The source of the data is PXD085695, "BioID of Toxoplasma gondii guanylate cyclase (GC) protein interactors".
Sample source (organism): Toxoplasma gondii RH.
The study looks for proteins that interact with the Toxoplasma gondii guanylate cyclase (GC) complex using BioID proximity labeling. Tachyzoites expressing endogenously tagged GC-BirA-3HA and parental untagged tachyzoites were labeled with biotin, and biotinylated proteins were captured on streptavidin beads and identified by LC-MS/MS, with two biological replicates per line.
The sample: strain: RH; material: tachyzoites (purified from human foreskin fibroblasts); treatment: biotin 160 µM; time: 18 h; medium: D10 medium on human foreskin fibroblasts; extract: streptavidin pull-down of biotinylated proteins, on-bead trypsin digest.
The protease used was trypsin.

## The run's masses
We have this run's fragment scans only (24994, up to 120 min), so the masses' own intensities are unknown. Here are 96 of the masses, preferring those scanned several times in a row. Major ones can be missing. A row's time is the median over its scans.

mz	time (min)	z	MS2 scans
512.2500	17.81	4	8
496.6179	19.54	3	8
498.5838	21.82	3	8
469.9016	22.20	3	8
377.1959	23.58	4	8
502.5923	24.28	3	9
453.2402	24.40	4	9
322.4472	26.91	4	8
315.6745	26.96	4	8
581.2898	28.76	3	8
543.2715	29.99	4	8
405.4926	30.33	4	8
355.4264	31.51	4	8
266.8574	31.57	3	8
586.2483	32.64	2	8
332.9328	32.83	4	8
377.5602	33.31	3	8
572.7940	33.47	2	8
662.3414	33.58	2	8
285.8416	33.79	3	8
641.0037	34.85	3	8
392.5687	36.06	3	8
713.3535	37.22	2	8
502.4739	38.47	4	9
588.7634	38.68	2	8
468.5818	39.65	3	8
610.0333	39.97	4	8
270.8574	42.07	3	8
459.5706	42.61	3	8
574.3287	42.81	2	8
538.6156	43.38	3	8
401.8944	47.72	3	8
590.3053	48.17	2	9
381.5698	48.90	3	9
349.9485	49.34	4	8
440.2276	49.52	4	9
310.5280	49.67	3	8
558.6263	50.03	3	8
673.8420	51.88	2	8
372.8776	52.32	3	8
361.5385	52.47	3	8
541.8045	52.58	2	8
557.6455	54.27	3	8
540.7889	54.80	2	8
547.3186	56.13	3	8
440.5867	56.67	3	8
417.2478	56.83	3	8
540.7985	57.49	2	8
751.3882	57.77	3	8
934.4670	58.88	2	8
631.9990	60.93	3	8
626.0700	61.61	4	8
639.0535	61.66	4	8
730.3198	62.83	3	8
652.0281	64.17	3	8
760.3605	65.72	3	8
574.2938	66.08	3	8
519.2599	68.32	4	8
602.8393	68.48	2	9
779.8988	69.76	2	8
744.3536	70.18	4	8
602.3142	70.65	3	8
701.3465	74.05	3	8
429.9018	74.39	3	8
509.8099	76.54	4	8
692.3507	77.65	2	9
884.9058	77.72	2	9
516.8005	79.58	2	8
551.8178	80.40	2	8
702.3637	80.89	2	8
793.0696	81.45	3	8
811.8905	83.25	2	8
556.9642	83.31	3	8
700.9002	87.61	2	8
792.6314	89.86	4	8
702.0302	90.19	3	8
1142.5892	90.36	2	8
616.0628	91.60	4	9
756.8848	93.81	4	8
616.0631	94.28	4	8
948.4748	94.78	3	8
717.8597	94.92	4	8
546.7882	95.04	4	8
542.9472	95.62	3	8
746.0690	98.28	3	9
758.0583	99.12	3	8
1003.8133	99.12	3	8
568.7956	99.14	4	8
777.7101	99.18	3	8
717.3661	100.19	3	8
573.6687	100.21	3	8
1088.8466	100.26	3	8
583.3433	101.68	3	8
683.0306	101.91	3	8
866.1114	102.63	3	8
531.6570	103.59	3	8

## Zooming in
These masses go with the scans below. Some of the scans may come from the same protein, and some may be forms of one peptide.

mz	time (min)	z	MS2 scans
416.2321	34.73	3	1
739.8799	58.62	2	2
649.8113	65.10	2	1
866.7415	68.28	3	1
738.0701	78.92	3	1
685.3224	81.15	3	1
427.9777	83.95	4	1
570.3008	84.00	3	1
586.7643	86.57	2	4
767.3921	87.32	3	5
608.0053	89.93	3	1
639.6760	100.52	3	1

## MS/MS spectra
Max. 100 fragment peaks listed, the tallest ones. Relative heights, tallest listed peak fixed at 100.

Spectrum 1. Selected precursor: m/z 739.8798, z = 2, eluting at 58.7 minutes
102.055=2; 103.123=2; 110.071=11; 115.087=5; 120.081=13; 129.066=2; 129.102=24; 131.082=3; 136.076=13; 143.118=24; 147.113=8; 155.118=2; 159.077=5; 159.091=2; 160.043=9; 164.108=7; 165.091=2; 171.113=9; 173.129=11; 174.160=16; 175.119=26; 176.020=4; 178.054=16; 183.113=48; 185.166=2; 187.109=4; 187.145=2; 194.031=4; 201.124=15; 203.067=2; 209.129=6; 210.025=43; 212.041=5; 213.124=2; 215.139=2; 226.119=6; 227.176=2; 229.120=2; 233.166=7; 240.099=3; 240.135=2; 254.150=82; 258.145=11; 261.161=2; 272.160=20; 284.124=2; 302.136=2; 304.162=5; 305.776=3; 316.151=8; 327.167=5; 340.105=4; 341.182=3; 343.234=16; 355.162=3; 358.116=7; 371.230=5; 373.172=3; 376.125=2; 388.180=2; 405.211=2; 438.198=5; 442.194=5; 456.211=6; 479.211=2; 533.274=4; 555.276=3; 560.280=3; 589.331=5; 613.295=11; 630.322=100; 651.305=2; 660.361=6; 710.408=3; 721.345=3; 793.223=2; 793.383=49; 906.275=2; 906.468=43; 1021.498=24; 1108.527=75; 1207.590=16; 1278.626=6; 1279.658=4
Identified fragments: 175.119 = y1 +R | 304.162 = y2 +E | 405.211 = y3 +T | 533.274 = y4 +Q | 630.322 = y5 +P | 793.383 = y6 +Y | 906.468 = y7 +L | 1021.498 = y8 +D | 1108.527 = y9 +S | 1207.590 = y10 +V | 1278.626 = y11 +A | 201.124 = b2 +LS | 272.160 = b3 +A | 371.230 = b4 +V | 388.180 = y3-17 | 613.295 = y5-17 | 183.113 = b2-18 | 254.150 = b3-18 | 555.276 = b6-18 | 173.129 = a2 | 343.234 = a4 | 131.082 = internal SA-28 | 143.118 = internal AV-28 | 159.077 = internal SA | 171.113 = internal AV | 187.109 = internal VS | 203.067 = internal SD | 226.119 = internal PQ | 229.120 = internal DL | 240.135 = internal SAV-18 | 258.145 = internal SAV | 284.124 = internal VSD-18 | 302.136 = internal VSD | 316.151 = internal SDL | 327.167 = internal PQT | 373.172 = internal AVSD | 456.211 = internal PQTE | 479.211 = internal SDLY | 102.055 = imm(E) | 136.076 = imm(Y)
Assignment: LSAVSDLYPQTER (0.99)
Protein: KH domain protein (TGVEG_241170, A0A125YU86)

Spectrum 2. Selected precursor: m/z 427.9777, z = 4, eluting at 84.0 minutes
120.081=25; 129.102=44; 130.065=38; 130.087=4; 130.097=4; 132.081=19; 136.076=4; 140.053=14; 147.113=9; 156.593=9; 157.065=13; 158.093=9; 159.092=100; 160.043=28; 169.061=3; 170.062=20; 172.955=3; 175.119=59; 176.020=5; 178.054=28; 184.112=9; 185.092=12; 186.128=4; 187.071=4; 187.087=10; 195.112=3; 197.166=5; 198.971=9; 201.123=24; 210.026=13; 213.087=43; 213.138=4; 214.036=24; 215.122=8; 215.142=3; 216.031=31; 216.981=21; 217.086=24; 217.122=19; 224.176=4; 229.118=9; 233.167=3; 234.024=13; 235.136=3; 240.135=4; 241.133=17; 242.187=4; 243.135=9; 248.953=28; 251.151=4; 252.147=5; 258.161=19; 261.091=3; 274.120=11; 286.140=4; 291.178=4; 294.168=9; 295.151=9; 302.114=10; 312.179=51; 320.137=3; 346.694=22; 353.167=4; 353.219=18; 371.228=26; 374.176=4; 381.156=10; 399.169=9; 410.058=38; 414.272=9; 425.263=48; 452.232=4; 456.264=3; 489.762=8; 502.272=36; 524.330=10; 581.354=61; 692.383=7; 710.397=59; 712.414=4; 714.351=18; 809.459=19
Identified fragments: 175.119 = y1 +R | 312.179 = y2 +H | 156.593 = y2(2+) | 425.263 = y3 +I | 213.138 = y3(2+) | 524.330 = y4 +V | 581.354 = y5 +G | 291.178 = y5(2+) | 710.397 = y6 +E | 809.459 = y7 +V | 242.187 = b2 +KL | 371.228 = b3 +E | 502.272 = b4 +M | 714.351 = b6 +PD | 158.093 = y1-17 | 294.168 = y2-18 | 295.151 = y2-17 | 692.383 = y6-18 | 346.694 = y6-18(2+) | 489.762 = y8-17(2+) | 224.176 = b2-18 | 353.219 = b3-18 | 169.061 = internal EG-18 | 185.092 = internal PD-28 | 187.071 = internal EG | 201.123 = internal VE-28 | 213.087 = internal PD | 215.142 = internal LE-28 | 229.118 = internal VE | 243.135 = internal LE | 251.151 = internal IH | 261.091 = internal EM | 274.120 = internal DW-28 | 286.140 = internal VEG | 302.114 = internal DW | 374.176 = internal LEM | 399.169 = internal PDW | 159.092 = imm(W)
Assignment: KLEMPDWVEGVIHR (0.99)
Protein: KH domain protein (TGVEG_241170, A0A125YU86)

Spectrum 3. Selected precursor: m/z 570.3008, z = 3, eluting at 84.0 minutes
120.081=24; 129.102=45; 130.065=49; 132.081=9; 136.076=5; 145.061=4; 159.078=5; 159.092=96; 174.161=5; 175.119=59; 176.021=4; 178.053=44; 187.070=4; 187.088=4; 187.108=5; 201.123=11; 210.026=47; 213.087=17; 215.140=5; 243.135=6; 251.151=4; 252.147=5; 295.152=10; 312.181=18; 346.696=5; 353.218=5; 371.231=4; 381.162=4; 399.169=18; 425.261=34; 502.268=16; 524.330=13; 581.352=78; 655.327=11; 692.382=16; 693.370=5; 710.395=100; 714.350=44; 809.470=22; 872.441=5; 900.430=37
Same neutral mass as scan 2, at another charge and at about the same time. The peaks in common include that scan's b6, y1, y2, y3, y4, y5, y6 and y7.
Identified fragments: 175.119 = y1 +R | 312.181 = y2 +H | 425.261 = y3 +I | 524.330 = y4 +V | 581.352 = y5 +G | 710.395 = y6 +E | 809.470 = y7 +V | 371.231 = b3 +KLE | 502.268 = b4 +M | 714.350 = b6 +PD | 900.430 = b7 +W | 295.152 = y2-17 | 692.382 = y6-18 | 693.370 = y6-17 | 346.696 = y6-18(2+) | 353.218 = b3-18 | 159.078 = internal EG-28 | 187.070 = internal EG | 213.087 = internal PD | 215.140 = internal LE-28 | 243.135 = internal LE | 251.151 = internal IH | 399.169 = internal PDW | 159.092 = imm(W)
Assignment: KLEMPDWVEGVIHR (0.99)
Protein: KH domain protein (TGVEG_241170, A0A125YU86)

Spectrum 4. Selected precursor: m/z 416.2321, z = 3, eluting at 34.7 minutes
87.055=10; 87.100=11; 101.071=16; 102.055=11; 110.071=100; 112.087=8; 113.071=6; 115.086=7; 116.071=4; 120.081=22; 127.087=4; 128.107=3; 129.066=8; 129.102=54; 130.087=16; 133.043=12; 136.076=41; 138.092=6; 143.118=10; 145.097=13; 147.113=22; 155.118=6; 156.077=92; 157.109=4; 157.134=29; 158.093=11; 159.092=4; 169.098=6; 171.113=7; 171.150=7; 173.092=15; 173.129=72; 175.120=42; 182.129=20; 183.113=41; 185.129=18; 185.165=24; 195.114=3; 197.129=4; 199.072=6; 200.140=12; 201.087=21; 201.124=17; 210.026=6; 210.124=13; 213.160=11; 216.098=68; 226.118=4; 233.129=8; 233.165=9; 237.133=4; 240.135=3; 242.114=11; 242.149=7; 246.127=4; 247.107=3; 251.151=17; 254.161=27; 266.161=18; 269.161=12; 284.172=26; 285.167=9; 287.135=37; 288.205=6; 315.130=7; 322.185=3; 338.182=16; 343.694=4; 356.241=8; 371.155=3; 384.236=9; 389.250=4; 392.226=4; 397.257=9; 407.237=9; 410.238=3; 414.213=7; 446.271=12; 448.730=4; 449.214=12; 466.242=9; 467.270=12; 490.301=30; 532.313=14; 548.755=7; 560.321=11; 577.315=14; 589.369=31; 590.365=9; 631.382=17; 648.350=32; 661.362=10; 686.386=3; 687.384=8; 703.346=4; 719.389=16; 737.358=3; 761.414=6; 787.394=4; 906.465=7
Identified fragments: 147.113 = y1 +K | 284.172 = y2 +H | 397.257 = y3 +L | 560.321 = y4 +Y | 661.362 = y5 +T | 906.465 = y8 +SGT | 129.102 = y1-18 | 130.087 = y1-17 | 266.161 = y2-18 | 322.185 = y5-18(2+) | 210.124 = b2-18 | 410.238 = b4-18 | 101.071 = a1 | 200.140 = a2 | 414.213 = internal YLH | 110.071 = imm(H) | 136.076 = imm(Y)
Assignment: QVLSGTTYLHK (0.99)
Protein: Calcium-dependent protein kinase 1 (BN1205_107290, A0A0F7V4V1)
Probable second peptide in the scan: RAGVTC(cam)IVLPAENKK, 4+, precursor 414.74. Ions: 285.167 = b3 | 384.236 = b4 | 389.250 = y3 | 686.386 = y6

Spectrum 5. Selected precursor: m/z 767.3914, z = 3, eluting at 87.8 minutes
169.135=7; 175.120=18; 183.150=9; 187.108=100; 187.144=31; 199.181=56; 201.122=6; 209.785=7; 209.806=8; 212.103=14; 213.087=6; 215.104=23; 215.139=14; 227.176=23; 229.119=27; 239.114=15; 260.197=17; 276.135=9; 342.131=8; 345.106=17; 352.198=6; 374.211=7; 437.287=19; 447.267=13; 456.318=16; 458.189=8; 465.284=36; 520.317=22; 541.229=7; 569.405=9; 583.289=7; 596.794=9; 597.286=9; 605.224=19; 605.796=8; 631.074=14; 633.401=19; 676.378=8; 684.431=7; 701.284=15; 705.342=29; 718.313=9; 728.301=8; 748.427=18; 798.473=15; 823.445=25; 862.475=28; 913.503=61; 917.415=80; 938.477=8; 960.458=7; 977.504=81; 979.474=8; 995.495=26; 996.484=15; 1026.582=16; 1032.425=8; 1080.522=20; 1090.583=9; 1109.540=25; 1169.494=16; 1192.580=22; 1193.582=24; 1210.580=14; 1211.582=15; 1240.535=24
Identified fragments: none
Assignment: none found

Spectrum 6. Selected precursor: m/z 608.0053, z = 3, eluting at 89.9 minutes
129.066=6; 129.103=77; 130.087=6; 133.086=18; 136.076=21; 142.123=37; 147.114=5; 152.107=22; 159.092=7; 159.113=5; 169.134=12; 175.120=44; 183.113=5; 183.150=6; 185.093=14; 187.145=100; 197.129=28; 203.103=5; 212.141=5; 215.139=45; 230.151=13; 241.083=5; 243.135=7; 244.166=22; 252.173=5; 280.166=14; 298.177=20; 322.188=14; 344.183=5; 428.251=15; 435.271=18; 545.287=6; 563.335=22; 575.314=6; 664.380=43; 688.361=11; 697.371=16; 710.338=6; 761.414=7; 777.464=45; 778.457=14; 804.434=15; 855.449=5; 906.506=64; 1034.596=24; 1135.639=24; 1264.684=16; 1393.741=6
Identified fragments: 175.120 = y1 +R | 322.188 = y2 +F | 435.271 = y3 +I | 563.335 = y4 +Q | 664.380 = y5 +T | 777.464 = y6 +L | 906.506 = y7 +E | 1034.596 = y8 +K | 1135.639 = y9 +T | 1264.684 = y10 +E | 1393.741 = y11 +E | 697.371 = y11(2+) | 804.434 = y13(2+) +TL | 215.139 = b2 +LT | 688.361 = y11-18(2+) | 197.129 = b2-18 | 298.177 = b3-18 | 187.145 = a2 | 185.093 = internal TT-18 | 203.103 = internal TT | 212.141 = internal TK-18 | 230.151 = internal TK | 243.135 = internal LE | 344.183 = internal TLE
Assignment: LTTLEETKELTQIFR (0.99)
Protein: Calcium-dependent protein kinase 1 (BN1205_107290, A0A0F7V4V1)

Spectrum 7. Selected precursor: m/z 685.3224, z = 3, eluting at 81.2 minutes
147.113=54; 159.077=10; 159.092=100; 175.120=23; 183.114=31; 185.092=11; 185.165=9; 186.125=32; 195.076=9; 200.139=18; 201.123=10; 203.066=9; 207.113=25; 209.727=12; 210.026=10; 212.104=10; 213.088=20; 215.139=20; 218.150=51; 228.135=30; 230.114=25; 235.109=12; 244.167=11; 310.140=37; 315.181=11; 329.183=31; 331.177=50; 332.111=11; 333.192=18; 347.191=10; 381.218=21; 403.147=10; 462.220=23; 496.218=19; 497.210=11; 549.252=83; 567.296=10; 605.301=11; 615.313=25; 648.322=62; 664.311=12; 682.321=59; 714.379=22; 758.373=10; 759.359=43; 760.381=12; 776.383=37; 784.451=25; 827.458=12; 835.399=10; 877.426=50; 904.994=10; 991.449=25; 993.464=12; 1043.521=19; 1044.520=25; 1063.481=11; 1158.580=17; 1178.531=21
Identified fragments: 147.113 = y1 +K | 218.150 = y2 +A | 347.191 = y3 +E | 462.220 = y4 +D | 549.252 = y5 +S | 648.322 = y6 +V | 776.383 = y7 +Q | 877.426 = y8 +T | 1178.531 = y10 +DW | 186.125 = b2 +GK | 333.192 = b3 +F | 567.296 = b5 +SF | 682.321 = b6 +D | 991.449 = b9 +PPD | 200.139 = y2-18 | 201.123 = y2-17 | 329.183 = y3-18 | 758.373 = y7-18 | 759.359 = y7-17 | 315.181 = b3-18 | 664.311 = b6-18 | 185.092 = internal DP-28 | 203.066 = internal SD | 207.113 = internal FS-28 | 212.104 = internal TQ-18 | 213.088 = internal DP | 228.135 = internal QV | 230.114 = internal TQ | 235.109 = internal FS | 310.140 = internal DPP | 332.111 = internal SDE | 403.147 = internal SDEA | 496.218 = internal PPDW | 159.092 = imm(W)
Assignment: GKFSFDPPDWTQVSDEAK (0.99)
Protein: Calcium-dependent protein kinase 1 (BN1205_107290, A0A0F7V4V1)

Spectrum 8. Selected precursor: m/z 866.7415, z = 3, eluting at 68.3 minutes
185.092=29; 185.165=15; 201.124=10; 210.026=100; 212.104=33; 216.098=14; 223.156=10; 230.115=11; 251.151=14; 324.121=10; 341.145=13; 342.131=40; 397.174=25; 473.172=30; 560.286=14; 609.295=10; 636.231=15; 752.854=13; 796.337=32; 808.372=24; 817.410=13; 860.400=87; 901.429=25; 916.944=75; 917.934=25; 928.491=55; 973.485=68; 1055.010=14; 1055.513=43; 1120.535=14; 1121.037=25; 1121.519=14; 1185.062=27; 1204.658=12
Identified fragments: 609.295 = y10(2+) | 752.854 = y13(2+) +ASE | 860.400 = y15(2+) +SQ | 916.944 = y16(2+) +L | 973.485 = y17(2+) +L | 1055.010 = y18(2+) +Y | 1120.535 = y19(2+) +M | 1185.062 = y20(2+) +E | 230.115 = b2 +QT | 808.372 = y14-17(2+) | 212.104 = b2-18 | 341.145 = b3-18 | 342.131 = b3-17 | 473.172 = b4-17 | 636.231 = b5-17 | 201.124 = internal LS | 216.098 = internal SQ | 1121.037 = y19(2+) iso1
Assignment: QTEMYLLSQASEEEQTRAEQAR (0.90)
Protein: Thioredoxin domain-containing protein (BN1205_017170, B9Q5T1)

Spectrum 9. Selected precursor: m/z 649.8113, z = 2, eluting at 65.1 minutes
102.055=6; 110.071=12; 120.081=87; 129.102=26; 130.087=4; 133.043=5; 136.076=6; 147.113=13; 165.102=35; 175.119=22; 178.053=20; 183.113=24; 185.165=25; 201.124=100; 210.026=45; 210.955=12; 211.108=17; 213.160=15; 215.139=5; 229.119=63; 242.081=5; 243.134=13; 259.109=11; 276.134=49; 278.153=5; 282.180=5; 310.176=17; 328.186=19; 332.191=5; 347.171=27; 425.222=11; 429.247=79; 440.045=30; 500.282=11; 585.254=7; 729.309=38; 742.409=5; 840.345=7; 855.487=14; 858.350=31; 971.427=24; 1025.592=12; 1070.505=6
Identified fragments: 147.113 = y1 +K | 278.153 = y2 +M | 425.222 = y3 +F | 585.254 = y4 +C(cam) | 729.309 = y6 +GS | 858.350 = y7 +E | 971.427 = y8 +L | 1070.505 = y9 +V | 229.119 = b2 +EV | 328.186 = b3 +V | 129.102 = y1-18 | 130.087 = y1-17 | 840.345 = y7-18 | 211.108 = b2-18 | 310.176 = b3-18 | 102.055 = a1 | 201.124 = a2 | 185.165 = internal VL-28 | 213.160 = internal VL | 215.139 = internal LE-28 | 243.134 = internal LE | 120.081 = imm(F) | 133.043 = imm(C(cam))
Assignment: EVVLEGSC(cam)FMK (0.99)
Protein: KH domain protein (TGVEG_241170, A0A125YU86)

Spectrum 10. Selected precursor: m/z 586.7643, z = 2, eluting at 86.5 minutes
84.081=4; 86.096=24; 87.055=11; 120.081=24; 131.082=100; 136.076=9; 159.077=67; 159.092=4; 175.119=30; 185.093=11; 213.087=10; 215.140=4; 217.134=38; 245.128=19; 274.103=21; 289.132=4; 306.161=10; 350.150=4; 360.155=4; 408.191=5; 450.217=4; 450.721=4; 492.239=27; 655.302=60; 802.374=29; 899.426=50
Identified fragments: 175.119 = y1 +R | 306.161 = y2 +M | 492.239 = y3 +W | 655.302 = y4 +Y | 802.374 = y5 +F | 899.426 = y6 +P | 450.217 = y6(2+) | 159.077 = b2 +SA | 274.103 = b3 +D | 289.132 = y2-17 | 131.082 = a2 | 185.093 = internal DP-28 | 213.087 = internal DP | 217.134 = internal PF-28 | 245.128 = internal PF | 350.150 = internal YW | 360.155 = internal DPF | 408.191 = internal PFY | 120.081 = imm(F) | 136.076 = imm(Y) | 159.092 = imm(W) | 450.721 = y6(2+) iso1
Assignment: SADPFYWMR (0.99)

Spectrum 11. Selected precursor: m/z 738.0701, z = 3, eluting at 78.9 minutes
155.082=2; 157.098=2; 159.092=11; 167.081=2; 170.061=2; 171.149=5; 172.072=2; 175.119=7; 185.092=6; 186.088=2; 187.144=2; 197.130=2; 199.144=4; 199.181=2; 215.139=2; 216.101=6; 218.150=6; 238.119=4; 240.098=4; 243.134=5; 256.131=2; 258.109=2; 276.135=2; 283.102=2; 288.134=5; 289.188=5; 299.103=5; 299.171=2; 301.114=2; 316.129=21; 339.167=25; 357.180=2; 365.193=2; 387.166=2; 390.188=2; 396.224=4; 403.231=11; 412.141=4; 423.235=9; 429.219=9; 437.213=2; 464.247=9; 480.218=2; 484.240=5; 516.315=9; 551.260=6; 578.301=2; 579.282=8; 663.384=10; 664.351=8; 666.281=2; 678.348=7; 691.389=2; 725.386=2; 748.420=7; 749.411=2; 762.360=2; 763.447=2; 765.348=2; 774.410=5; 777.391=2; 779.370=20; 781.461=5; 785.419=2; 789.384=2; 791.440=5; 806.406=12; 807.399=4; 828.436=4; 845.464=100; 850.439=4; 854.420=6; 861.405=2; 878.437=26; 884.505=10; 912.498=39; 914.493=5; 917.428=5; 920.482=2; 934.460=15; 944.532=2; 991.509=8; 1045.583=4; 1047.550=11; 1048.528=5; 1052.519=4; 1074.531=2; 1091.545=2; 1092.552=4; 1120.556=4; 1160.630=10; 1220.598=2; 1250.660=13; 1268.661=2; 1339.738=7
Identified fragments: 175.119 = y1 +R | 578.301 = y4 +QFQ | 691.389 = y5 +L | 845.464 = y7 +PG | 423.235 = y7(2+) | 944.532 = y8 +V | 1045.583 = y9 +T | 199.144 = b2 +VV | 781.461 = b7 | 912.498 = b8 +M | 1268.661 = b12 | 828.436 = y7-17 | 763.447 = b7-18 | 1250.660 = b12-18 | 171.149 = a2 | 884.505 = a8 | 238.119 = internal PSA-18 | 256.131 = internal PSA | 299.171 = internal GLQ | 357.180 = internal PSAT | 396.224 = internal PGLQ
Assignment: VVIREPSMPSATVPGLQFQR (0.99)
Protein: KH domain protein (TGVEG_241170, A0A125YU86)
Probable second peptide in the scan: LGEHNIDVLEGNEQFINAAK, 3+, precursor 737.71. Ions: 218.150 = y2 | 289.188 = y3 | 403.231 = y4 | 437.213 = b4 | 516.315 = y5 | 551.260 = b5 | 663.384 = y6 | 779.370 = b7 | 791.440 = y7 | 878.437 = b8 | 920.482 = y8 | 1091.545 = y10 | 1220.598 = y11

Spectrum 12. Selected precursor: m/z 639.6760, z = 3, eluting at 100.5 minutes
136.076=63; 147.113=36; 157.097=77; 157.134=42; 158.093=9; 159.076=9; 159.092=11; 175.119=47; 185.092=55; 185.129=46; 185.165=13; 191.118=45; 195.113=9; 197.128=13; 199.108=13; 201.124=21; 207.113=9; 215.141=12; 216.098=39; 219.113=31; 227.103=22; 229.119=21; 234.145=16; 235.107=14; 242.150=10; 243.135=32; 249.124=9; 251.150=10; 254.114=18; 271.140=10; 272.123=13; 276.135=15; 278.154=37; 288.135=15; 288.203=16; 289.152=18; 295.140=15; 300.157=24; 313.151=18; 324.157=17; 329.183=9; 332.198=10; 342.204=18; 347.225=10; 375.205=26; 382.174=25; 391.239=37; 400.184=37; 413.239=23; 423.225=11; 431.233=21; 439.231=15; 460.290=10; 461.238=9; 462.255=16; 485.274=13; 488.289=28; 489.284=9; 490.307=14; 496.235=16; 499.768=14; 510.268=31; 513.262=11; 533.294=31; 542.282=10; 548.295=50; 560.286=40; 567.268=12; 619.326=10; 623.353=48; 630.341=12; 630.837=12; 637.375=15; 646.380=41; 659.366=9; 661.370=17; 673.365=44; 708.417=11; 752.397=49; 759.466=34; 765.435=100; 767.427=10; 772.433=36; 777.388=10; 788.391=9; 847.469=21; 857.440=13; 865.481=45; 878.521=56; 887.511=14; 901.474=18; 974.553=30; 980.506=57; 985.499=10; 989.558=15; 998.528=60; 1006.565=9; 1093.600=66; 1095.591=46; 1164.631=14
Identified fragments: 175.119 = y1 +R | 431.233 = y3 +QQ | 560.286 = y4 +E | 673.365 = y5 +L | 772.433 = y6 +V | 901.474 = y7 +E | 998.528 = y8 +P | 499.768 = y8(2+) | 1095.591 = y9 +P | 548.295 = y9(2+) | 219.113 = b2 +AF | 332.198 = b3 +L | 461.238 = b4 +E | 158.093 = y1-17 | 191.118 = a2 | 324.157 = internal PPE | 342.204 = internal LEV | 423.225 = internal PPEV | 136.076 = imm(Y)
Assignment: AFLEVVYPPEVLEQQR (0.99)
Protein: KH domain protein (TGVEG_241170, A0A125YU86)
Probable second peptide in the scan: GTFSQIIADLSK, 2+, precursor 640.35. Ions: 147.113 = y1 | 159.076 = b2 | 234.145 = y2 | 462.255 = y4 | 533.294 = y5 | 646.380 = y6 | 759.466 = y7 | 974.553 = y9

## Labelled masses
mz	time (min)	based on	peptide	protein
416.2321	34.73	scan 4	QVLSGTTYLHK	Calcium-dependent protein kinase 1 (A0A0F7V4V1)
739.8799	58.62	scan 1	LSAVSDLYPQTER	KH domain protein (A0A125YU86)
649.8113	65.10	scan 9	EVVLEGSC(cam)FMK	KH domain protein (A0A125YU86)
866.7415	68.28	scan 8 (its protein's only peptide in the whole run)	QTEMYLLSQASEEEQTRAEQAR	Thioredoxin domain-containing protein (B9Q5T1) (rests on one peptide)
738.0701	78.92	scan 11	VVIREPSMPSATVPGLQFQR	KH domain protein (A0A125YU86)
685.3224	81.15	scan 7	GKFSFDPPDWTQVSDEAK	Calcium-dependent protein kinase 1 (A0A0F7V4V1)
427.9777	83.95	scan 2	KLEMPDWVEGVIHR	KH domain protein (A0A125YU86)
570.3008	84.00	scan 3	KLEMPDWVEGVIHR	KH domain protein (A0A125YU86)
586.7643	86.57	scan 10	SADPFYWMR	-
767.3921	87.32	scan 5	unassigned	-
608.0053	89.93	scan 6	LTTLEETKELTQIFR	Calcium-dependent protein kinase 1 (A0A0F7V4V1)
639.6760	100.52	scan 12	AFLEVVYPPEVLEQQR	KH domain protein (A0A125YU86)

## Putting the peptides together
- Scans 1, 2, 3, 9, 11 and 12: 5 peptides of KH domain protein (TGVEG_241170, A0A125YU86). These scans cover residues 488-500, 648-667, 876-889, 907-917 and 1072-1087 of its 1275 residues.
- Scans 4, 6 and 7: 3 peptides of Calcium-dependent protein kinase 1 (BN1205_107290, A0A0F7V4V1). These scans cover residues 182-192, 290-307 and 377-391 of its 537 residues.